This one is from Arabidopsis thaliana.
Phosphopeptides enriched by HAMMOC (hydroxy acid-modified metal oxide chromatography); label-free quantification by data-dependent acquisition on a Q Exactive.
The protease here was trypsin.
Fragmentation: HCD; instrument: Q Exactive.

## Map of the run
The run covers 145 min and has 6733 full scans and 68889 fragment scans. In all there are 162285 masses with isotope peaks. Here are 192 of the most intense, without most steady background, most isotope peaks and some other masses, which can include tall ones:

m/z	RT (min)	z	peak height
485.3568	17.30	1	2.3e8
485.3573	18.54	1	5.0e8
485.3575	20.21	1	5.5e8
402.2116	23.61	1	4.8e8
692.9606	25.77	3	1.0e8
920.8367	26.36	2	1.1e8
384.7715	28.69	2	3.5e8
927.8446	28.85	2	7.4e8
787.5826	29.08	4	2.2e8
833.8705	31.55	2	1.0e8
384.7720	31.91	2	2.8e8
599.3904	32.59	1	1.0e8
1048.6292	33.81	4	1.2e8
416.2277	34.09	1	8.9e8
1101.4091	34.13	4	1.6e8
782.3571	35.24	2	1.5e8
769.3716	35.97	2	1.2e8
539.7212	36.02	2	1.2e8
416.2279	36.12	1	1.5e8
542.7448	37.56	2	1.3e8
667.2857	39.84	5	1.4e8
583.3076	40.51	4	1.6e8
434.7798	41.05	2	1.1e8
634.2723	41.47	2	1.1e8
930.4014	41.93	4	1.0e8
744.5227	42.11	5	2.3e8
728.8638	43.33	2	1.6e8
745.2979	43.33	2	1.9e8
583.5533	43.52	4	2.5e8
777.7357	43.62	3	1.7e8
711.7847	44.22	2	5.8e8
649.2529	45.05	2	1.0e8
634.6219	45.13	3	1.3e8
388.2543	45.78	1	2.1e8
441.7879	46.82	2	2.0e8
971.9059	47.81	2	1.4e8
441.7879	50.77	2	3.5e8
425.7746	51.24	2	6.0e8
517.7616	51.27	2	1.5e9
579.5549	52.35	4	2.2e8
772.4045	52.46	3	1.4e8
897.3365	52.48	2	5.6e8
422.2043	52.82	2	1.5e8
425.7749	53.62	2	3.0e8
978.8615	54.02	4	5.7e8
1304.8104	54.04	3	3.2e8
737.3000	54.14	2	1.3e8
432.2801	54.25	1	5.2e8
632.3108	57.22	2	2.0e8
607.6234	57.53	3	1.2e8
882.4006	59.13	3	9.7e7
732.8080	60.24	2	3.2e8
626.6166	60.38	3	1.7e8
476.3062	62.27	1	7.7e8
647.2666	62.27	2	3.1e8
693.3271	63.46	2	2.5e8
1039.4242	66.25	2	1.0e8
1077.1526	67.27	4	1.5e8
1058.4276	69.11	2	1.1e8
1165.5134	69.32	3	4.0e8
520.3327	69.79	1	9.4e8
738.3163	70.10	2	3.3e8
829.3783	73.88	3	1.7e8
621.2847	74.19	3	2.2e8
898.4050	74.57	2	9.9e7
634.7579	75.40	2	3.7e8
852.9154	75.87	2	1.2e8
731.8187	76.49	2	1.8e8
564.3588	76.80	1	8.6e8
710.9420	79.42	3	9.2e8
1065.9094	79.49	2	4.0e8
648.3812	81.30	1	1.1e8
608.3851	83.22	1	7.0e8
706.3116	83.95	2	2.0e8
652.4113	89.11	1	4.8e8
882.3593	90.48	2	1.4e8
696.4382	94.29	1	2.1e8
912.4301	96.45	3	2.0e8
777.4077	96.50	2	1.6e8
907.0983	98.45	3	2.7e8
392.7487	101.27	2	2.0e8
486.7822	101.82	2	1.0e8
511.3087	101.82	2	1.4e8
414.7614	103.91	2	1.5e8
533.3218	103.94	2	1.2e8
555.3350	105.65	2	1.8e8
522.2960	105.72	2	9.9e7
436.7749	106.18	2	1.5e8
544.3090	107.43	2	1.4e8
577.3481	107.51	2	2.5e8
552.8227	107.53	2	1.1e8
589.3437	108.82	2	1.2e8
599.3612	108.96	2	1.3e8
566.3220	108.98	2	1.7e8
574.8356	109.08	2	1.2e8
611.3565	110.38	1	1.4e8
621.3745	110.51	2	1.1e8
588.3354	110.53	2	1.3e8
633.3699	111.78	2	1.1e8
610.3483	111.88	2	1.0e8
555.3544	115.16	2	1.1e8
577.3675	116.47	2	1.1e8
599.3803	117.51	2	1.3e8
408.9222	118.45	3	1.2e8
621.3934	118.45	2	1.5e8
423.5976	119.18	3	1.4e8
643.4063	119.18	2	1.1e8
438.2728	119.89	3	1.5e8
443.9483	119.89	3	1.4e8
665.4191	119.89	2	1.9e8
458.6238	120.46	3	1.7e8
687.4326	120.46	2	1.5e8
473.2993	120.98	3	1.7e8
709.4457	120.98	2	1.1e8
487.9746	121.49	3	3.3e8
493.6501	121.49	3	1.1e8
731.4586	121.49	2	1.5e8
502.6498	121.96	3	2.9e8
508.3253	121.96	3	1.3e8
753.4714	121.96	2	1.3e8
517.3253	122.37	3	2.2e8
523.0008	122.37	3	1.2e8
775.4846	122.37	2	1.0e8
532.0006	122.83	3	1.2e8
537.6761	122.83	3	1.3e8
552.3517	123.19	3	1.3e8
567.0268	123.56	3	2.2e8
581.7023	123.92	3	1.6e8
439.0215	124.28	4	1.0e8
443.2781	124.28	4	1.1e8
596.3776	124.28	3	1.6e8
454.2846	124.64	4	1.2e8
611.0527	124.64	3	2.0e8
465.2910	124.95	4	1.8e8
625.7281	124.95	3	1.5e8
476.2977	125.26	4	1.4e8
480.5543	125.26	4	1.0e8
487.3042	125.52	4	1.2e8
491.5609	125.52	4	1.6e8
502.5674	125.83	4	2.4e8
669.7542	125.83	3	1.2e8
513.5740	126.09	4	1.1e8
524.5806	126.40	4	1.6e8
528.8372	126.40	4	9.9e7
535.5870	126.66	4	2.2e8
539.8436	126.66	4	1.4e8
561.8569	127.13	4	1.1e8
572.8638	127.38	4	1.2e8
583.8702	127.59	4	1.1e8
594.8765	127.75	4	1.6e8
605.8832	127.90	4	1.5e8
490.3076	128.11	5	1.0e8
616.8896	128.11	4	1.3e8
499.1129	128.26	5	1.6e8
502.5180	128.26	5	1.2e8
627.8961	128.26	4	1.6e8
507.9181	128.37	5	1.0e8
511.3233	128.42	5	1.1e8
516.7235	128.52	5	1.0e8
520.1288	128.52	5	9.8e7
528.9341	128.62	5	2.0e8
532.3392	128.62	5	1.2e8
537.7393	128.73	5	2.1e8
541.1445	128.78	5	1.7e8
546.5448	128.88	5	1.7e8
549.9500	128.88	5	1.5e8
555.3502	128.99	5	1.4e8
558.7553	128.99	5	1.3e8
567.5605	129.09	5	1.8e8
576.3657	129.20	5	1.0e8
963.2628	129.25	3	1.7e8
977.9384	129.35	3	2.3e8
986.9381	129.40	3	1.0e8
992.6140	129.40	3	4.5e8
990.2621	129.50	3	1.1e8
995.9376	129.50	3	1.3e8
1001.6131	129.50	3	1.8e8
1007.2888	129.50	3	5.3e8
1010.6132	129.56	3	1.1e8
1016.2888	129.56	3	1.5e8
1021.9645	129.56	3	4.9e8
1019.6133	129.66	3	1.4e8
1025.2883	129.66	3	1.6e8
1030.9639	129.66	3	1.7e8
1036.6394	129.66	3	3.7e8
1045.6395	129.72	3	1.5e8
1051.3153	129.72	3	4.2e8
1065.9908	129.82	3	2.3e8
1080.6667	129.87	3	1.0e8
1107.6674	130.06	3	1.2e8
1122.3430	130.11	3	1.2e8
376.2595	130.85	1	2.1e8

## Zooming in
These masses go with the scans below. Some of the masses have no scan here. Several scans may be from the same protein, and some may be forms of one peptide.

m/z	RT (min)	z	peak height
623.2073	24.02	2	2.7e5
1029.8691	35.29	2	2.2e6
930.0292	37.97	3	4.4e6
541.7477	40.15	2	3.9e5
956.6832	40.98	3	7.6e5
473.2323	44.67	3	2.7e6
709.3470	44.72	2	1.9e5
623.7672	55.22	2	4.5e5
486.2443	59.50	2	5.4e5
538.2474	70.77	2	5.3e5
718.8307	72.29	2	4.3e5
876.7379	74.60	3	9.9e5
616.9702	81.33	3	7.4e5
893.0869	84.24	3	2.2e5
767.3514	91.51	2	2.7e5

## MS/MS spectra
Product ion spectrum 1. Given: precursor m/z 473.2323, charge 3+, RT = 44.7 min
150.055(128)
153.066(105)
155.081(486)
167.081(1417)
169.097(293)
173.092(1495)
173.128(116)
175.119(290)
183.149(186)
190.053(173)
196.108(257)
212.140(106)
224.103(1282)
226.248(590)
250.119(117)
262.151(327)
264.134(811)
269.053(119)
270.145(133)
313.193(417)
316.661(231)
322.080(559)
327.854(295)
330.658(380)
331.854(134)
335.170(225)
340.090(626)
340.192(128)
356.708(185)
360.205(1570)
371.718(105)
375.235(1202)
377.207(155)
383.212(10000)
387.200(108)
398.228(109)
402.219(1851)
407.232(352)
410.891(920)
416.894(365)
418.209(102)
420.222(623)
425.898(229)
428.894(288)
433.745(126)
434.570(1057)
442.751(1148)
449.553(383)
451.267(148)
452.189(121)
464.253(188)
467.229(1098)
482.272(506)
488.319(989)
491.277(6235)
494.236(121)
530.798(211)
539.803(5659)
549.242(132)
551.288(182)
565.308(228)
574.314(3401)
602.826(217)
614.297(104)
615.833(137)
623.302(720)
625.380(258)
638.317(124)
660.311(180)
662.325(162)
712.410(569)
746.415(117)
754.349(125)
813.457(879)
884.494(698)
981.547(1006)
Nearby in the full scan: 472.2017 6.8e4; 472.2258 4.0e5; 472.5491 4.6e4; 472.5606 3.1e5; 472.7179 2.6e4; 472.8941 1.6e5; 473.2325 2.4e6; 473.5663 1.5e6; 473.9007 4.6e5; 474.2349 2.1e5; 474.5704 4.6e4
Putative IDs:
1. ATS(ph)PPATSHILSR (prob. 99%)
Peaks accounted for: 155.081 is b2-H2O | 169.097 is internal PA | 173.092 is b2 | 175.119 is y1 | 262.151 is y2 | 269.053 is internal TS(ph) | 270.145 is internal PAT | 313.193 is y5++ | 322.080 is b3-H2O | 340.090 is b3 | 356.708 is y6++ | 360.205 is y10+++ | 375.235 is y3 | 398.228 is y7-H2O++ | 407.232 is y7++ | 433.745 is y8-H2O++ | 442.751 is y8++ | 449.553 is y12+++ | 451.267 is internal SHIL | 467.229 is parent-H2O+++ | 482.272 is y9-H2O++ | 488.319 is y4 | 491.277 is y9++ | 494.236 is internal PATSH | 530.798 is y10-H2O++ | 539.803 is y10++ | 574.314 is y11-H3PO4++ | 614.297 is y11-H2O++ | 623.302 is y11++ | 625.380 is y5 | 712.410 is y6 | 813.457 is y7 | 884.494 is y8 | 981.547 is y9

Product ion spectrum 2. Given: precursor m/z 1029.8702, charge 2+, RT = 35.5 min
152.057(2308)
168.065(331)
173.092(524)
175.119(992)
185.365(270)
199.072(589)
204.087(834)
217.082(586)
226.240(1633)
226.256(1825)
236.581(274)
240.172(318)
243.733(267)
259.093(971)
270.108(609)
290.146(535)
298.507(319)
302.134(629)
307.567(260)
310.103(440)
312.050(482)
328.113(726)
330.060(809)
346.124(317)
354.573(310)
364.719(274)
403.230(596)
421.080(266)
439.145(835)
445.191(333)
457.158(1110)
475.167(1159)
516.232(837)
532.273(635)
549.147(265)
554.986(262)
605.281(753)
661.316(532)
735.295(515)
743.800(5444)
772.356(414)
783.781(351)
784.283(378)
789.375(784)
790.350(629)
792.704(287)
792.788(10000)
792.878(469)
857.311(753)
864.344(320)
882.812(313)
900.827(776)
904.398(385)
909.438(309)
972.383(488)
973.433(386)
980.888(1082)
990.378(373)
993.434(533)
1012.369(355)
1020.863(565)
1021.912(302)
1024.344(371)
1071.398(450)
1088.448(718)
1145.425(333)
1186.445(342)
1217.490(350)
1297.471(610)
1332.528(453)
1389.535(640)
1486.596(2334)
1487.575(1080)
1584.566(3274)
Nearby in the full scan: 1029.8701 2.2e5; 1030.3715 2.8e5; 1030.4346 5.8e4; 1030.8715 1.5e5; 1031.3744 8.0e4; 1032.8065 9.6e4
Putative IDs:
1. EESEPGDEDS(ph)DQEELDR (prob. 99%)
Peaks accounted for: 175.119 is y1 | 199.072 is internal ES-H2O | 217.082 is internal ES | 259.093 is b2 | 270.108 is internal PGD | 290.146 is y2 | 328.113 is b3-H2O | 346.124 is b3 | 403.230 is y3 | 457.158 is b4-H2O | 475.167 is b4 | 532.273 is y4 | 661.316 is y5 | 743.800 is y13-H3PO4++ | 783.781 is y13-H2O++ | 784.283 is y13-NH3++ | 789.375 is y6 | 792.788 is y13++ | 857.311 is y14++ | 900.827 is y15++ | 904.398 is y7 | 980.888 is parent-H3PO4++ | 1020.863 is parent-H2O++ | 1071.398 is y8 | 1088.448 is y9-H3PO4 | 1217.490 is y10-H3PO4 | 1332.528 is y11-H3PO4 | 1389.535 is y12-H3PO4 | 1486.596 is y13-H3PO4 | 1584.566 is y13

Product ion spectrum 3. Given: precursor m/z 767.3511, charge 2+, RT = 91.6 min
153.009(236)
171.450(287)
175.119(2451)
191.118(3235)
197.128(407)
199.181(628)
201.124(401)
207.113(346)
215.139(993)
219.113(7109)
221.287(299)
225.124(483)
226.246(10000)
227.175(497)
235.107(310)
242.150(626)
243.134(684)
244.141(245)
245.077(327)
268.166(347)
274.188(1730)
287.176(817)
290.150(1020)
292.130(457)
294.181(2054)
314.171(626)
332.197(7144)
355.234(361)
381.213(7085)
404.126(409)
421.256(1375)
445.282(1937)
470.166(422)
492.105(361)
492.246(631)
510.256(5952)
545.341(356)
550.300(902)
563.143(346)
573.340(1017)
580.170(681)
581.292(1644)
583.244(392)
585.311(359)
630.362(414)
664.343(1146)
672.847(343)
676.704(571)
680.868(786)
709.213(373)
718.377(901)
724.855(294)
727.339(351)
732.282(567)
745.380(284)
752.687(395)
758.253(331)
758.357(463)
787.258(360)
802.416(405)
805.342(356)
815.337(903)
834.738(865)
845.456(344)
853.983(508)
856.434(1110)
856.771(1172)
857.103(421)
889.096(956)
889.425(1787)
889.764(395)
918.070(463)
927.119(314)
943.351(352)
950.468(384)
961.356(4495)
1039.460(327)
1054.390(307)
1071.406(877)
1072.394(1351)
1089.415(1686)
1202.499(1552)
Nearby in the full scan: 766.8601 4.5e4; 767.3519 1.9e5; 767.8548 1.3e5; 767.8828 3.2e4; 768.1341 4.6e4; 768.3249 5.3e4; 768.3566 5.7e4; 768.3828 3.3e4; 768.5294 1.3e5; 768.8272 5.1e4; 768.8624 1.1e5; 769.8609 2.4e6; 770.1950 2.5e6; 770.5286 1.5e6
Putative IDs:
1. AFLLQGGDC(triox)AESFK (prob. 90%)
Peaks accounted for: 191.118 is a2 | 199.181 is internal LL-CO | 207.113 is internal SF-CO | 219.113 is b2 | 227.175 is internal LL | 235.107 is internal SF | 242.150 is internal LQ | 294.181 is y2 | 332.197 is b3 | 355.234 is internal LLQ | 381.213 is y3 | 445.282 is b4 | 492.246 is y4-H2O | 510.256 is y4 | 545.341 is a5 | 573.340 is b5 | 581.292 is y5 | 630.362 is b6 | 732.282 is y6 | 802.416 is b8 | 943.351 is y9-H2O | 961.356 is y9 | 1071.406 is y10-H2O | 1072.394 is y10-NH3 | 1089.415 is y10 | 1202.499 is y11

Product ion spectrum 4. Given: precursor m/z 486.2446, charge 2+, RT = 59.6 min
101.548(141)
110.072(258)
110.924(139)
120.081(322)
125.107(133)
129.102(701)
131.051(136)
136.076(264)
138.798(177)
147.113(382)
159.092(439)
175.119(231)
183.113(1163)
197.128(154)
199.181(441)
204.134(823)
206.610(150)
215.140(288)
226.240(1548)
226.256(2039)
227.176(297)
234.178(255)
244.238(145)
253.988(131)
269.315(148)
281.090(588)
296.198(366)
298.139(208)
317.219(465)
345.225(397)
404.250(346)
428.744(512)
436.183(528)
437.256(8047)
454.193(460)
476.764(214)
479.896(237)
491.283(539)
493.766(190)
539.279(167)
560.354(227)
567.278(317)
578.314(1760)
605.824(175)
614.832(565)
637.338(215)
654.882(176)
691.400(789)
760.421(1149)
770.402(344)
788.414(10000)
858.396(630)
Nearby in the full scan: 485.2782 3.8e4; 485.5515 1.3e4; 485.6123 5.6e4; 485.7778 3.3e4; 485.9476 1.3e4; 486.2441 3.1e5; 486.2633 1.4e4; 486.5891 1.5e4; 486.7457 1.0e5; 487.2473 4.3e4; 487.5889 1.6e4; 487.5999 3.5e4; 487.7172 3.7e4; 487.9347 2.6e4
Putative IDs:
1. LS(ph)LSSSIGK (prob. 99%)
Peaks accounted for: 129.102 is y1-H2O | 147.113 is y1 | 183.113 is b2-H3PO4 | 204.134 is y2 | 281.090 is b2 | 296.198 is b3-H3PO4 | 317.219 is y3 | 404.250 is y4 | 437.256 is parent-H3PO4++ | 491.283 is y5 | 578.314 is y6 | 691.400 is y7 | 760.421 is y8-H3PO4 | 858.396 is y8

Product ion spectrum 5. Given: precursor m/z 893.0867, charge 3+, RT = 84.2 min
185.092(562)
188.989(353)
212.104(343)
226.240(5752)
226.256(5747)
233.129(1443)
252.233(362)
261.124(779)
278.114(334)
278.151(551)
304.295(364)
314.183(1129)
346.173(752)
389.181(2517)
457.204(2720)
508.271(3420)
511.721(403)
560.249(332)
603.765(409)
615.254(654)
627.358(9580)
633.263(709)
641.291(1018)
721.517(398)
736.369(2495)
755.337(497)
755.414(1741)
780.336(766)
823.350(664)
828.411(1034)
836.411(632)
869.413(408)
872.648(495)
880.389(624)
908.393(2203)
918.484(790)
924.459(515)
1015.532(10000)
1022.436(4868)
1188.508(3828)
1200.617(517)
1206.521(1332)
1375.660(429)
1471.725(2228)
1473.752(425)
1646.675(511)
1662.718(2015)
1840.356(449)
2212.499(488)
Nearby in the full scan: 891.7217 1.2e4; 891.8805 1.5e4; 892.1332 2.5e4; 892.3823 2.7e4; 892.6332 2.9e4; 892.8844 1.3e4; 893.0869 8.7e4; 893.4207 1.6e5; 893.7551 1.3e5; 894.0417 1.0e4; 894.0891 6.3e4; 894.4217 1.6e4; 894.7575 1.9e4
Putative IDs:
1. IPS(ph)PSAFQNPSPSSGQPYQPGGIQR (prob. 80%)
2. IPSPS(ph)AFQNPSPSSGQPYQPGGIQR (prob. 5%)
The fragments leave the site open.
Peaks accounted for (first sequence): 185.092 is internal PS | 212.104 is internal NP | 233.129 is internal PY-CO | 261.124 is internal PY | 314.183 is y6++ | 389.181 is internal QPY | 457.204 is internal PSSGQ | 508.271 is y9++ | 615.254 is b6-H2O | 627.358 is y6 | 633.263 is b6 | 736.369 is y14++ | 755.414 is y7 | 780.336 is b7 | 828.411 is y16++ | 908.393 is b8 | 918.484 is y8 | 924.459 is b9-H3PO4 | 1015.532 is y9 | 1022.436 is b9 | 1188.508 is b11-H2O | 1200.617 is y11 | 1206.521 is b11 | 1471.725 is y14 | 1662.718 is b16

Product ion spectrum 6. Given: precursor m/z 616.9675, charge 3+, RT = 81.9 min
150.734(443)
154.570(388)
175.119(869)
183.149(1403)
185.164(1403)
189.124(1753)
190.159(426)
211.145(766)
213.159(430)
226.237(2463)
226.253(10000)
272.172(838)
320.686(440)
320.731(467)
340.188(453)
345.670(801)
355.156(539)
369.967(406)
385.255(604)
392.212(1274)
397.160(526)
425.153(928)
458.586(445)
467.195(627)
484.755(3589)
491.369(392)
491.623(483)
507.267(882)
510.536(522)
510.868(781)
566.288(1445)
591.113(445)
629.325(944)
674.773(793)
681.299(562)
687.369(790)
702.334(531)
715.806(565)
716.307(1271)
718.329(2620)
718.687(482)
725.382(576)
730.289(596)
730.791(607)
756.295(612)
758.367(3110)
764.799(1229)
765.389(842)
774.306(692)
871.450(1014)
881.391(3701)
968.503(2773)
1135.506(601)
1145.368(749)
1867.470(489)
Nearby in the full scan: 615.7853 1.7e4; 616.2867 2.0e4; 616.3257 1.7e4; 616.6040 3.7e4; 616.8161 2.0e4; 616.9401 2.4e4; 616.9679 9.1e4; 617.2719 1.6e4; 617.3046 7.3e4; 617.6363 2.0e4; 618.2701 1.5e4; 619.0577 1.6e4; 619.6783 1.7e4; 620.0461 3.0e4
Putative IDs:
1. TRS(ph)PPVYPIEEDIPR (prob. 80%)
2. T(ph)RSPPVYPIEEDIPR (prob. 20%)
The fragments leave the site open.
Peaks accounted for (first sequence): 175.119 is y1 | 272.172 is y2 | 340.188 is internal PIE | 385.255 is y3 | 392.212 is b7-H3PO4++ | 397.160 is a3 | 425.153 is b3 | 484.755 is y8++ | 566.288 is y9++ | 629.325 is y5 | 718.329 is b6 | 758.367 is y6 | 871.450 is y7 | 881.391 is b7 | 968.503 is y8

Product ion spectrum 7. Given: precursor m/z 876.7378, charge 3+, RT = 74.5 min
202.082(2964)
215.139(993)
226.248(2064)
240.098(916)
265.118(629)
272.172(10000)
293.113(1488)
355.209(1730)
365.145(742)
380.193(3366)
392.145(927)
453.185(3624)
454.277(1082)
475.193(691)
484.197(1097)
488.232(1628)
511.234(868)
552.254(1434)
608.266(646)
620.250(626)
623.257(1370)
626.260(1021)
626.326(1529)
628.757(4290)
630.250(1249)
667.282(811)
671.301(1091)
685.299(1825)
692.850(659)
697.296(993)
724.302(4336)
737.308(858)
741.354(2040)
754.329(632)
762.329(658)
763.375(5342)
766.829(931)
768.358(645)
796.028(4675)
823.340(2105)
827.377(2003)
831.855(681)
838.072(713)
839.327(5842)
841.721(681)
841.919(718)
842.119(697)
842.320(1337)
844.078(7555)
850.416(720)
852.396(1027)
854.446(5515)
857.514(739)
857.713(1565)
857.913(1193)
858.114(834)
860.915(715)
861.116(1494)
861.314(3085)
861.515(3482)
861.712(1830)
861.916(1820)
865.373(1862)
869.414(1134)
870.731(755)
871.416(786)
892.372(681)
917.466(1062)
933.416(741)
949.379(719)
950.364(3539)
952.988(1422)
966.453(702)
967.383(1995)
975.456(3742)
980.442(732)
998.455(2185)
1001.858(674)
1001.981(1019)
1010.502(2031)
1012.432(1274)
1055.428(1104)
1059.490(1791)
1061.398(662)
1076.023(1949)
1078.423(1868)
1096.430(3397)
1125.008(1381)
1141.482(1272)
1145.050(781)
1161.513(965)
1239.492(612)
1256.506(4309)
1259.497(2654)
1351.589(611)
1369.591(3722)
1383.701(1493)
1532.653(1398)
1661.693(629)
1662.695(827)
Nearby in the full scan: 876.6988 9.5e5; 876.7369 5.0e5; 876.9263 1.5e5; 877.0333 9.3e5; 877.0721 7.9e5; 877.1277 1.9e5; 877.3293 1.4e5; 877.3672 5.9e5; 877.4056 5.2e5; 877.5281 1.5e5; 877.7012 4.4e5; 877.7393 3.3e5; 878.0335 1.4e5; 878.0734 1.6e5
Putative IDs: unidentified

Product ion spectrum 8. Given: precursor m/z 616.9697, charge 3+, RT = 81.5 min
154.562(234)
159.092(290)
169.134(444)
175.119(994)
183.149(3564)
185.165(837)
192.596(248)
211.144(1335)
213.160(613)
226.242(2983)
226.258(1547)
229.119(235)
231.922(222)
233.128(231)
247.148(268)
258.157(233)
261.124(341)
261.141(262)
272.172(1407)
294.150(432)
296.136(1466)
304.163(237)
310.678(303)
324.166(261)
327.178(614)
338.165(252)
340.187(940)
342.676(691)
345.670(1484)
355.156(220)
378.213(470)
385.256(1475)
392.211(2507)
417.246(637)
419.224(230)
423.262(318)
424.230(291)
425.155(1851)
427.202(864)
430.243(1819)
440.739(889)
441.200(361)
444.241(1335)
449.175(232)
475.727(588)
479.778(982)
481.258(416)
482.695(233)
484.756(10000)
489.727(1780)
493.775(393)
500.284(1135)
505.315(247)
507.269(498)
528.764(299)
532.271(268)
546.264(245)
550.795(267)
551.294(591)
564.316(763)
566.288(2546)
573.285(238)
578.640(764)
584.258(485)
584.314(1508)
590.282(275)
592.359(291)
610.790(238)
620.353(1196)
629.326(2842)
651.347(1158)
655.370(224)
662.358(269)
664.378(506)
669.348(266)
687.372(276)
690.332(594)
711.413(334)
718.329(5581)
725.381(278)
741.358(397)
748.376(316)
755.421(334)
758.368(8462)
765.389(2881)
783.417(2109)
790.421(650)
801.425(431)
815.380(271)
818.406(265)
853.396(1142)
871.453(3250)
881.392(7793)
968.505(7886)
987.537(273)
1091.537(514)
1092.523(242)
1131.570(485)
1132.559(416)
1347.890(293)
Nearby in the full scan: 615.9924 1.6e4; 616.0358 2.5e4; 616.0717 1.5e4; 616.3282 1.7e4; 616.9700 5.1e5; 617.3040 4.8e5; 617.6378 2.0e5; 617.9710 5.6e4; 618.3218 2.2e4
Putative IDs:
1. TRS(ph)PPVYPIEEDIPR (prob. 95%)
Peaks accounted for: 175.119 is y1 | 183.149 is internal PI-CO | 211.144 is internal PI | 229.119 is internal DI | 233.128 is internal YP-CO | 258.157 is b2 | 261.124 is internal YP | 272.172 is y2 | 310.678 is b6-H3PO4++ | 327.178 is b3-H3PO4 | 340.187 is internal PIE | 385.256 is y3 | 392.211 is b7-H3PO4++ | 424.230 is b4-H3PO4 | 425.155 is b3 | 440.739 is b8-H3PO4++ | 441.200 is b7++ | 484.756 is y8++ | 489.727 is b8++ | 500.284 is y4 | 546.264 is b9++ | 566.288 is y9++ | 584.258 is internal PIEED | 584.314 is parent-H3PO4+++ | 610.790 is b10++ | 620.353 is b6-H3PO4 | 629.326 is y5 | 690.332 is a6 | 718.329 is b6 | 758.368 is y6 | 783.417 is b7-H3PO4 | 853.396 is a7 | 871.453 is y7 | 881.392 is b7 | 968.505 is y8 | 1091.537 is b9 | 1131.570 is y9

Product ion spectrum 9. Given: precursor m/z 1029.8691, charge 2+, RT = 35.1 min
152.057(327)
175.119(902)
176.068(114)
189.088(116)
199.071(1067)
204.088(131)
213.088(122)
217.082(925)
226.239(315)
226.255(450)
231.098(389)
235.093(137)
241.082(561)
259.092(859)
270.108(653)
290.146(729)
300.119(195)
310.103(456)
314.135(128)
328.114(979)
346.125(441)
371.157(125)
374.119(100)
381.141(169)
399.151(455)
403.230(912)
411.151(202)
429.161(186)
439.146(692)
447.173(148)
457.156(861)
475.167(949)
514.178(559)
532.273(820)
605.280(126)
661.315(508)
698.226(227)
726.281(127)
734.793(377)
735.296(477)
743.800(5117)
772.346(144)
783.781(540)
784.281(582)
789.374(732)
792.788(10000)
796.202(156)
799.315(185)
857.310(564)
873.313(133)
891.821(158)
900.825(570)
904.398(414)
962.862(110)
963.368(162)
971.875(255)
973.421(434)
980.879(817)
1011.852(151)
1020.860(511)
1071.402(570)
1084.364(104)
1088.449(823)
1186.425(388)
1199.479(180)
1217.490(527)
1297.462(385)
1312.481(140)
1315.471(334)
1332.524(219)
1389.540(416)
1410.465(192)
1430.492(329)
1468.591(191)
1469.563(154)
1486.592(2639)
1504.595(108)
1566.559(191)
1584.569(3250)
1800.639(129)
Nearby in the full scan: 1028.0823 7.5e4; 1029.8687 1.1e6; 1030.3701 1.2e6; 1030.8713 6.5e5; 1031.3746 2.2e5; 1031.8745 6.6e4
The same precursor as scan 2 and at about the same time. Recurring here: scan 2's y5, y6, y7, y8, y13, y13++, y14++ and y15++.
Putative IDs:
1. EESEPGDEDS(ph)DQEELDR (prob. 99%)
Peaks accounted for: 175.119 is y1 | 189.088 is internal ES-CO | 199.071 is internal ES-H2O | 217.082 is internal ES | 231.098 is a2 | 241.082 is b2-H2O | 259.092 is b2 | 270.108 is internal PGD | 290.146 is y2 | 314.135 is internal SEP | 328.114 is b3-H2O | 346.125 is b3 | 371.157 is internal SEPG | 399.151 is internal EPGD | 403.230 is y3 | 447.173 is a4 | 457.156 is b4-H2O | 475.167 is b4 | 514.178 is internal PGDED | 532.273 is y4 | 661.315 is y5 | 743.800 is y13-H3PO4++ | 772.346 is y6-NH3 | 783.781 is y13-H2O++ | 784.281 is y13-NH3++ | 789.374 is y6 | 792.788 is y13++ | 857.310 is y14++ | 873.313 is b8 | 891.821 is y15-H2O++ | 900.825 is y15++ | 904.398 is y7 | 973.421 is y8-H3PO4 | 980.879 is parent-H3PO4++ | 1020.860 is parent-H2O++ | 1071.402 is y8 | 1088.449 is y9-H3PO4 | 1186.425 is y9 | 1217.490 is y10-H3PO4 | 1297.462 is y10-H2O | 1315.471 is y10 | 1332.524 is y11-H3PO4 | 1389.540 is y12-H3PO4 | 1430.492 is y11 | 1486.592 is y13-H3PO4 | 1566.559 is y13-H2O | 1584.569 is y13 | 1800.639 is y15

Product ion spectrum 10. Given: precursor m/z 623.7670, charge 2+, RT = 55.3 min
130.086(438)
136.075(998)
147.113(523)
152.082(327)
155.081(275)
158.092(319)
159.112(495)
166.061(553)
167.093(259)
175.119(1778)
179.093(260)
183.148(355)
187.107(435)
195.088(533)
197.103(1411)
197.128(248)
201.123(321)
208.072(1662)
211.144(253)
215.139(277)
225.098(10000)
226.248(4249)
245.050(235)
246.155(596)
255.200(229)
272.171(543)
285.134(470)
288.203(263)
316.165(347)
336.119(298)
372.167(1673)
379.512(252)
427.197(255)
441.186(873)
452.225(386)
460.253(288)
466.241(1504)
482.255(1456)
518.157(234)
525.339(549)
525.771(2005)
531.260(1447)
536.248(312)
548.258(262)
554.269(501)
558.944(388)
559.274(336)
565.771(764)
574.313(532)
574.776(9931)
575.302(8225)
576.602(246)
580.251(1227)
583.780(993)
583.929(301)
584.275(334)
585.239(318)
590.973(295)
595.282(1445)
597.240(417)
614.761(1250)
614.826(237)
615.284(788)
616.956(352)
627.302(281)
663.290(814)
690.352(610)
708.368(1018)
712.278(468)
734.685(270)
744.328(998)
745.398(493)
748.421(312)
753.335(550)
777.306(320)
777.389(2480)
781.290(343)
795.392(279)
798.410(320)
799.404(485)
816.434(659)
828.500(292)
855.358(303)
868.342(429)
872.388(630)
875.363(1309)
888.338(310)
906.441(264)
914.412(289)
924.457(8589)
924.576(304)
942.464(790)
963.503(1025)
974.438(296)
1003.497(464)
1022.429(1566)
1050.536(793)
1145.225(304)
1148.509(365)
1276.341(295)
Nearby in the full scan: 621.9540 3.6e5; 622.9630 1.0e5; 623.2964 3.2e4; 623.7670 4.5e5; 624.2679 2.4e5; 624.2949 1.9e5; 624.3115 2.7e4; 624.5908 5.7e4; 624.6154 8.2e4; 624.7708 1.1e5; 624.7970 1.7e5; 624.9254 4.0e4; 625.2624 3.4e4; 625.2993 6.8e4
Putative IDs:
1. SHFS(ph)LEGYAR (prob. 99%)
Peaks accounted for: 136.075 is imm. Y | 158.092 is y1-NH3 | 175.119 is y1 | 197.103 is a2 | 225.098 is b2 | 246.155 is y2 | 285.134 is internal HF | 372.167 is b3 | 441.186 is b4-H3PO4 | 466.241 is y4 | 531.260 is y9-H3PO4++ | 554.269 is b5-H3PO4 | 574.776 is parent-H3PO4++ | 580.251 is y9++ | 595.282 is y5 | 614.761 is parent-H2O++ | 690.352 is y6-H2O | 708.368 is y6 | 777.389 is y7-H3PO4 | 781.290 is b6 | 875.363 is y7 | 924.457 is y8-H3PO4 | 974.438 is b9-H3PO4 | 1022.429 is y8

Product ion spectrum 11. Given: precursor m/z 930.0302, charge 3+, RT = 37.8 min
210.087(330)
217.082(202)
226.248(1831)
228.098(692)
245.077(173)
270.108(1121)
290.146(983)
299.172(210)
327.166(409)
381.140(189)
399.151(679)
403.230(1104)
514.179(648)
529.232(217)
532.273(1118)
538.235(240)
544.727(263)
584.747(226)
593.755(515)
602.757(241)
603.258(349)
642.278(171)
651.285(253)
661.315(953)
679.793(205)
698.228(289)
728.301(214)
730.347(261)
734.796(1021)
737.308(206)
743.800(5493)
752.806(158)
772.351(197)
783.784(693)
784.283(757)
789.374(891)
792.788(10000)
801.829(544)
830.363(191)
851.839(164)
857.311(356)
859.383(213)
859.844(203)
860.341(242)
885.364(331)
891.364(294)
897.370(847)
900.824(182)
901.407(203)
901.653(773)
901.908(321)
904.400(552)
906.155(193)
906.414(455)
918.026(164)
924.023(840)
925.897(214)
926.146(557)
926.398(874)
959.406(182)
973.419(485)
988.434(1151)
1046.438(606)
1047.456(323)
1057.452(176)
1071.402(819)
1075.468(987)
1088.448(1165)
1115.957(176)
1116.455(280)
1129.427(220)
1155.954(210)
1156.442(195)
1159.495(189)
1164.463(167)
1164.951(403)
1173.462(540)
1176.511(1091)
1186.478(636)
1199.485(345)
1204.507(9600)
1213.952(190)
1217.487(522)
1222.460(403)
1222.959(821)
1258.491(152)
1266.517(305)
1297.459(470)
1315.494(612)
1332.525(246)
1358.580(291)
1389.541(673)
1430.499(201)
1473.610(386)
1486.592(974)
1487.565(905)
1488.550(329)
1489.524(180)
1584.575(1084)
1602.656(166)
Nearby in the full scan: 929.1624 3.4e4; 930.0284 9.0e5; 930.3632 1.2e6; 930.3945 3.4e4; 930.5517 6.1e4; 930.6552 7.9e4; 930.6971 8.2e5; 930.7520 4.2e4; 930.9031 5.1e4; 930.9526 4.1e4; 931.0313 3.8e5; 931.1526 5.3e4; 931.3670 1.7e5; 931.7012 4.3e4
Compared with scan 2, the neutral mass is about 729.34 Da heavier. The peaks in common include that scan's y5, y6, y7, y8, y13, y13++, y14++ and y15++. Shifted by that mass: scan 2's b2 to 988.434 (b9 here), b3 to 1075.468 (b10 here), b4 to 1204.507 (b11 here).
Putative IDs:
1. GTSVDNREESEPGDEDS(ph)DQEELDR (prob. 99%)
Peaks accounted for: 217.082 is internal ES | 228.098 is b3-H2O | 245.077 is internal DE | 270.108 is internal PGD | 290.146 is y2 | 327.166 is b4-H2O | 399.151 is internal EPGD | 403.230 is y3 | 514.179 is internal PGDED | 529.232 is b10-H2O++ | 532.273 is y4 | 538.235 is b10++ | 544.727 is y9-H3PO4++ | 593.755 is b11-H2O++ | 602.757 is b11++ | 603.258 is b11++ M+1 | 642.278 is b12-H2O++ | 651.285 is b12++ | 661.315 is y5 | 679.793 is b13++ | 728.301 is b14-H2O++ | 730.347 is b7 | 737.308 is b14++ | 743.800 is y13-H3PO4++ | 772.351 is y6-NH3 | 783.784 is y13-H2O++ | 784.283 is y13-NH3++ | 789.374 is y6 | 792.788 is y13++ | 801.829 is b15++ | 851.839 is y15-H3PO4++ | 857.311 is y14++ | 859.383 is b8 | 897.370 is parent-H3PO4+++ | 900.824 is y15++ | 904.400 is y7 | 924.023 is parent-H2O+++ | 973.419 is y8-H3PO4 | 988.434 is b9 | 1057.452 is b10-H2O | 1071.402 is y8 | 1075.468 is b10 | 1088.448 is y9-H3PO4 | 1115.957 is y19-H3PO4++ | 1116.455 is y19-H3PO4++ M+1 | 1164.951 is y19++ | 1173.462 is y20-H3PO4++ | 1176.511 is a11 | 1204.507 is b11 | 1213.952 is y20-NH3++ | 1217.487 is y10-H3PO4 | 1222.460 is y20++ | 1222.959 is y20++ M+1 | 1258.491 is b23-H3PO4++ | 1266.517 is y22-H3PO4++ | 1297.459 is y10-H2O | 1332.525 is y11-H3PO4 | 1358.580 is b13 | 1389.541 is y12-H3PO4 | 1430.499 is y11 | 1473.610 is b14 | 1486.592 is y13-H3PO4 | 1584.575 is y13 | 1602.656 is b15

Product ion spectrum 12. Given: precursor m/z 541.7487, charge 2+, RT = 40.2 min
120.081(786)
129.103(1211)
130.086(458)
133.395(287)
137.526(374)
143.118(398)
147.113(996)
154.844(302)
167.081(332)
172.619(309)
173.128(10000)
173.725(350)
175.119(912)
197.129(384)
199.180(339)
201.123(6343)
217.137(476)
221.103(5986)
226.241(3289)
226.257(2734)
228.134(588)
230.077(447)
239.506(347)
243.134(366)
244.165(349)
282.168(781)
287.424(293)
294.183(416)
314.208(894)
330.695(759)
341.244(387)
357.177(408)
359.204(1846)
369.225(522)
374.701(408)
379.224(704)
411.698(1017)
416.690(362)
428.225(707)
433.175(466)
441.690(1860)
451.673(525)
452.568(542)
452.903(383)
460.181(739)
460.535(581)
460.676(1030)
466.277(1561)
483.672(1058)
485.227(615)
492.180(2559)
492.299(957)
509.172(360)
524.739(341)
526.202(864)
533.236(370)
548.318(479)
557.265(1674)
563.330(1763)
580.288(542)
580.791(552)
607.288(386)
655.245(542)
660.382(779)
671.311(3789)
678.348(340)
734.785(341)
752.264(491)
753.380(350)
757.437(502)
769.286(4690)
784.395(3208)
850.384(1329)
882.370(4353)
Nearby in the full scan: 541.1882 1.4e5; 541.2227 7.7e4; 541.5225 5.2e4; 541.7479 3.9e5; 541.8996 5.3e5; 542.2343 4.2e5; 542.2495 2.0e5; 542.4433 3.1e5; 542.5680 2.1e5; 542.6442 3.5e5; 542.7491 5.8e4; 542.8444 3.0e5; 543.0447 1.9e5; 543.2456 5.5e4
Putative IDs:
1. SLLNES(ph)PSR (prob. 99%)
Peaks accounted for: 173.128 is a2 | 175.119 is y1 | 201.123 is b2 | 228.134 is internal LN | 314.208 is b3 | 357.177 is internal LNE | 359.204 is y3 | 428.225 is y4-H3PO4 | 433.175 is y7-NH3++ | 441.690 is y7++ | 509.172 is y4-NH3 | 526.202 is y4 | 533.236 is parent-NH3++ | 557.265 is y5-H3PO4 | 655.245 is y5 | 671.311 is y6-H3PO4 | 752.264 is y6-NH3 | 769.286 is y6 | 784.395 is y7-H3PO4 | 882.370 is y7

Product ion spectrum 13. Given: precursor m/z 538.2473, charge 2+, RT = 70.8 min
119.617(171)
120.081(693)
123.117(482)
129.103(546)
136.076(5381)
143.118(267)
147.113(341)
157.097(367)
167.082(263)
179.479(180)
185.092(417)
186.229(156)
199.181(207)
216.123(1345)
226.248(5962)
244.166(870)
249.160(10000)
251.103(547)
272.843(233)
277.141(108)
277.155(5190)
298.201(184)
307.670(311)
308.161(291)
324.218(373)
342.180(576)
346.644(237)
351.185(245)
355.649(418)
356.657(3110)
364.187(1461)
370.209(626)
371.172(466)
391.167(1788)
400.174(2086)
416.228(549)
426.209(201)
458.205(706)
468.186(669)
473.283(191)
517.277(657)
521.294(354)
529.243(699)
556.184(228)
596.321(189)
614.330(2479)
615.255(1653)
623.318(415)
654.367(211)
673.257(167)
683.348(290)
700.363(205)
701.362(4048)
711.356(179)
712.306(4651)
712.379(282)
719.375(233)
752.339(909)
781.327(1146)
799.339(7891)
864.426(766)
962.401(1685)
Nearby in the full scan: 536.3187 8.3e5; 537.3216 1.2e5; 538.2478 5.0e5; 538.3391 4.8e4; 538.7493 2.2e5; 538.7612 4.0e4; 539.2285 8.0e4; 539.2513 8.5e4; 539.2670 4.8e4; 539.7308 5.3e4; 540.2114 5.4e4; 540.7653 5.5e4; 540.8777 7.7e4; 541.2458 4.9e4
Putative IDs:
1. LYSPFGS(ph)PK (prob. 99%)
Peaks accounted for: 120.081 is imm. F | 129.103 is y1-H2O | 136.076 is imm. Y | 147.113 is y1 | 157.097 is internal SP-CO | 167.082 is internal SP-H2O | 185.092 is internal SP | 244.166 is y2 | 249.160 is a2 | 251.103 is internal YS | 277.155 is b2 | 307.670 is y6-H3PO4++ | 351.185 is y7-H3PO4++ | 356.657 is y6++ | 364.187 is b3 | 370.209 is y4-H3PO4 | 391.167 is y7-H2O++ | 400.174 is y7++ | 468.186 is y4 | 517.277 is y5-H3PO4 | 529.243 is parent-H2O++ | 614.330 is y6-H3PO4 | 615.255 is y5 | 701.362 is y7-H3PO4 | 712.306 is y6 | 781.327 is y7-H2O | 799.339 is y7 | 864.426 is y8-H3PO4 | 962.401 is y8

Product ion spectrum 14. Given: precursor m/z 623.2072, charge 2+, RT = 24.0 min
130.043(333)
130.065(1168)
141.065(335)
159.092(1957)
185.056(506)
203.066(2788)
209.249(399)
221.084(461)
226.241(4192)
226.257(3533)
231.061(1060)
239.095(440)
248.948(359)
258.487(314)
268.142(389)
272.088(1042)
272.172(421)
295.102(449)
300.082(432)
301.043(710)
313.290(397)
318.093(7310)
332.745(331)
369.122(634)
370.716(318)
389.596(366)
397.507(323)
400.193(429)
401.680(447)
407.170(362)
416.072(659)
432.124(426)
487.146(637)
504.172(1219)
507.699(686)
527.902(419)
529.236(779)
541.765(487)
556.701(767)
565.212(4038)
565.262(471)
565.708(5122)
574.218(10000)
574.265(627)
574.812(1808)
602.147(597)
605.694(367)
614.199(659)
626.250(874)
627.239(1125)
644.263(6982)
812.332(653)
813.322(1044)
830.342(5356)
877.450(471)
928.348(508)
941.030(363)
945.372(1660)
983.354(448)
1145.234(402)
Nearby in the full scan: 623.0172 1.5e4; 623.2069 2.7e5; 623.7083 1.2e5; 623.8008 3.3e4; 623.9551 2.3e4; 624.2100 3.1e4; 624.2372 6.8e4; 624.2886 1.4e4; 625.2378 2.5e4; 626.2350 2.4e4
Putative IDs:
1. QRDEDWDS(ph)D (prob. 99%)
Peaks accounted for: 159.092 is imm. W | 203.066 is y2-H3PO4 | 268.142 is b2-NH3 | 301.043 is y2 | 318.093 is y3-H3PO4 | 400.193 is b3 | 416.072 is y3 | 504.172 is y4-H3PO4 | 507.699 is b8-H3PO4++ | 529.236 is b4 | 574.218 is parent-H3PO4++ | 602.147 is y4 | 614.199 is parent-H2O++ | 626.250 is b5-H2O | 627.239 is b5-NH3 | 644.263 is b5 | 812.332 is b6-H2O | 813.322 is b6-NH3 | 830.342 is b6 | 928.348 is b7-NH3 | 945.372 is b7

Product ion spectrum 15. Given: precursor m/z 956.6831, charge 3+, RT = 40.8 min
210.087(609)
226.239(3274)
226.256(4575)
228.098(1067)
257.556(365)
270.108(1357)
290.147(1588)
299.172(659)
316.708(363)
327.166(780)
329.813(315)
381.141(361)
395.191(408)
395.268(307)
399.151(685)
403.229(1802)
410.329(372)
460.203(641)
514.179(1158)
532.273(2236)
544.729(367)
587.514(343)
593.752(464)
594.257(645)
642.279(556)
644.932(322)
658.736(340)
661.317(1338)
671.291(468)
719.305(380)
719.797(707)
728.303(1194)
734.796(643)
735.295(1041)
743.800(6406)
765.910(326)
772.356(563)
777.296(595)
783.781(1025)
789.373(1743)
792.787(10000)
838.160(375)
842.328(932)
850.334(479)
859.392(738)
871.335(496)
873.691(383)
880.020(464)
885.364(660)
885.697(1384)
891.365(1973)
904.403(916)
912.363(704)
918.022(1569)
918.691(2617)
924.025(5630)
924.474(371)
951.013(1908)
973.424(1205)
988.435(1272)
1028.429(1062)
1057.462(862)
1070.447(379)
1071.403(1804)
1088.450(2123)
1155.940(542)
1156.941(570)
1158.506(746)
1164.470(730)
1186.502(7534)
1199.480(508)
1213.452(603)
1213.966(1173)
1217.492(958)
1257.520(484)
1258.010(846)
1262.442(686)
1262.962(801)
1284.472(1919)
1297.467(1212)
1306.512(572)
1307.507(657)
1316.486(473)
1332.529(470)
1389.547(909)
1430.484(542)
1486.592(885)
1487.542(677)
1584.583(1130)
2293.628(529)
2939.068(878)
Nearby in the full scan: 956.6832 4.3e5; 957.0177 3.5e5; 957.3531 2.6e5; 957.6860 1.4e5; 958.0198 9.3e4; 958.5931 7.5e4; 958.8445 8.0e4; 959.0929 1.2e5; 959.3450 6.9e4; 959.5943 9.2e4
Relative to scan 11, this peptide measures about 79.96 Da heavier. The peaks in common include that scan's y4, y5, y6, y7, y8, y11, y13 and y13++. Shifted by that mass, divided by the ion's charge: that scan's b11 to 1284.472, b14++ to 777.296, y20++ to 1262.442.
Putative IDs:
1. GTSVDNREES(ph)EPGDEDS(ph)DQEELDR (prob. 99%)
Peaks accounted for: 228.098 is b3-H2O | 270.108 is internal PGD | 290.147 is y2 | 327.166 is b4-H2O | 395.191 is y6++ | 399.151 is internal EPGD | 403.229 is y3 | 460.203 is b5 | 514.179 is internal PGDED | 532.273 is y4 | 544.729 is y9-H3PO4++ | 593.752 is b11-H3PO4++ | 594.257 is b11-H3PO4++ M+1 | 642.279 is b12-H3PO4++ | 661.317 is y5 | 728.303 is b14-H3PO4++ | 743.800 is y13-H3PO4++ | 772.356 is y6-NH3 | 777.296 is b14++ | 783.781 is y13-H2O++ | 789.373 is y6 | 792.787 is y13++ | 850.334 is b16-H3PO4++ | 859.392 is b8 | 904.403 is y7 | 924.025 is parent-H3PO4+++ | 951.013 is parent-NH3+++ | 973.424 is y8-H3PO4 | 988.435 is b9 | 1057.462 is b10-H3PO4 | 1071.403 is y8 | 1088.450 is y9-H3PO4 | 1155.940 is y19-H3PO4++ | 1186.502 is b11-H3PO4 | 1213.452 is y20-H3PO4++ | 1217.492 is y10-H3PO4 | 1262.442 is y20++ | 1284.472 is b11 | 1297.467 is y10-H2O | 1306.512 is y22-H3PO4++ | 1332.529 is y11-H3PO4 | 1389.547 is y12-H3PO4 | 1430.484 is y11 | 1486.592 is y13-H3PO4 | 1487.542 is y12 | 1584.583 is y13

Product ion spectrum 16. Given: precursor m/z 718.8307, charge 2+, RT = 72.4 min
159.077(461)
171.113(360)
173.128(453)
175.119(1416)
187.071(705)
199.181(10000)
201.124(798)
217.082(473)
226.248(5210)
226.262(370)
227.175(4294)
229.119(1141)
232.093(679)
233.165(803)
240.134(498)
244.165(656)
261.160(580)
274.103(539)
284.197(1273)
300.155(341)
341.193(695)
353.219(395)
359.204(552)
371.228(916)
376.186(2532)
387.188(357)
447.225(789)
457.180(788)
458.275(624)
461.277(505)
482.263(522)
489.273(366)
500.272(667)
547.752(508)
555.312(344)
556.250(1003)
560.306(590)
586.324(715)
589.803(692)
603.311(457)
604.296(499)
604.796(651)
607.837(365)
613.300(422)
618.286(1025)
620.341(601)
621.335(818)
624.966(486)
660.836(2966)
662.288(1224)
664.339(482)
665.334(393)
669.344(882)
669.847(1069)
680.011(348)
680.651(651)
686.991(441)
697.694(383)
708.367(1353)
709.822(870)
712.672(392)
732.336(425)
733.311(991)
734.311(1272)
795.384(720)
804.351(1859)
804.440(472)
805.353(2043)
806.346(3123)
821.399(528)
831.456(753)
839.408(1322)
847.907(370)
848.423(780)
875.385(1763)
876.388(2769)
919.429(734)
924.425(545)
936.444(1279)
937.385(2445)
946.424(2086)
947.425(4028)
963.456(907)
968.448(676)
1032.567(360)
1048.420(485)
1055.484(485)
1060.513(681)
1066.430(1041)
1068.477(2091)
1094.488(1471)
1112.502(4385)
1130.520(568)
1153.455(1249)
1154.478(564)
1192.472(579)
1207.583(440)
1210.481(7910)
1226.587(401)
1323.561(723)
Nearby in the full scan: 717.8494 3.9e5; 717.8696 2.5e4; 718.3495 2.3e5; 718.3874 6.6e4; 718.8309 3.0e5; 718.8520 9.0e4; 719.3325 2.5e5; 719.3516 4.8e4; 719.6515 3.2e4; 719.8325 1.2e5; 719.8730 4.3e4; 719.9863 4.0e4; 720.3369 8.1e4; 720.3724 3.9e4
Putative IDs:
1. LLGSEMSYVTT(ph)R (prob. 60%)
2. LLGSEMSYVT(ph)TR (prob. 35%)
The fragments leave the site open.
Peaks accounted for (first sequence): 171.113 is internal LG | 173.128 is internal VT-CO | 175.119 is y1 | 199.181 is a2 | 201.124 is internal VT | 217.082 is internal SE | 227.175 is b2 | 274.103 is internal GSE | 284.197 is b3 | 353.219 is b4-H2O | 359.204 is y3-H3PO4 | 371.228 is b4 | 387.188 is internal LGSE | 457.180 is y3 | 458.275 is y4-H3PO4 | 482.263 is b5-H2O | 500.272 is b5 | 556.250 is y4 | 613.300 is b6-H2O | 621.335 is y5-H3PO4 | 662.288 is y11++ | 708.367 is y6-H3PO4 | 709.822 is parent-H2O++ | 806.346 is y6 | 839.408 is y7-H3PO4 | 937.385 is y7 | 968.448 is y8-H3PO4 | 1048.420 is y8-H2O | 1055.484 is y9-H3PO4 | 1066.430 is y8 | 1112.502 is y10-H3PO4 | 1153.455 is y9 | 1192.472 is y10-H2O | 1210.481 is y10 | 1323.561 is y11

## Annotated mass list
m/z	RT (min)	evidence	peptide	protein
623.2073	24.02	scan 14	QRDEDWDS(ph)D	CFM9
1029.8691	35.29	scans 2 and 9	EESEPGDEDS(ph)DQEELDR	CFM9
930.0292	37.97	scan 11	GTSVDNREESEPGDEDS(ph)DQEELDR	CFM9
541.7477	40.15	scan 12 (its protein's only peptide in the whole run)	SLLNES(ph)PSR	F18O14.25 (Q9LN45) (rests on one peptide)
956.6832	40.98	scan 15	GTSVDNREES(ph)EPGDEDS(ph)DQEELDR	CFM9
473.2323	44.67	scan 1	ATS(ph)PPATSHILSR	SAC3B
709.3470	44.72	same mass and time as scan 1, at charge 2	ATS(ph)PPATSHILSR	SAC3B
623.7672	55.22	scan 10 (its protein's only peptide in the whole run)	SHFS(ph)LEGYAR	PEPKR2 (rests on one peptide)
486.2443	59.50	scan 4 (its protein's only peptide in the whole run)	LS(ph)LSSSIGK	SUS6 (rests on one peptide)
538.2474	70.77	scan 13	LYSPFGS(ph)PK	SAC3B
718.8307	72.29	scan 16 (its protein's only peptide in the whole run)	LLGSEMSYVTT(ph)R (site uncertain)	non-specific serine/threonine protein kinase (O22764) (rests on one peptide)
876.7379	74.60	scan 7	no label	-
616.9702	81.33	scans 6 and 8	TRS(ph)PPVYPIEEDIPR	SAC3B
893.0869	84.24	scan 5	IPS(ph)PSAFQNPSPSSGQPYQPGGIQR (site uncertain)	SAC3B
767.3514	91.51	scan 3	AFLLQGGDC(triox)AESFK	Phospho-2-dehydro-3-deoxyheptonate aldolase (Q9SK84)

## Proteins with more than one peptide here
- Scans 1, 5, 6, 8 and 13: 4 peptides of SAC3 family protein B (SAC3B, F4JAU2). These scans cover residues 113-137, 193-205, 383-397 and 929-937 of its 1697 residues.
- Scans 2, 9, 11, 14 and 15: 3 peptides of CRM-domain containing factor CFM9, mitochondrial (CFM9, Q9LT57). These scans cover residues 267-290 and 483-491 of its 491 residues.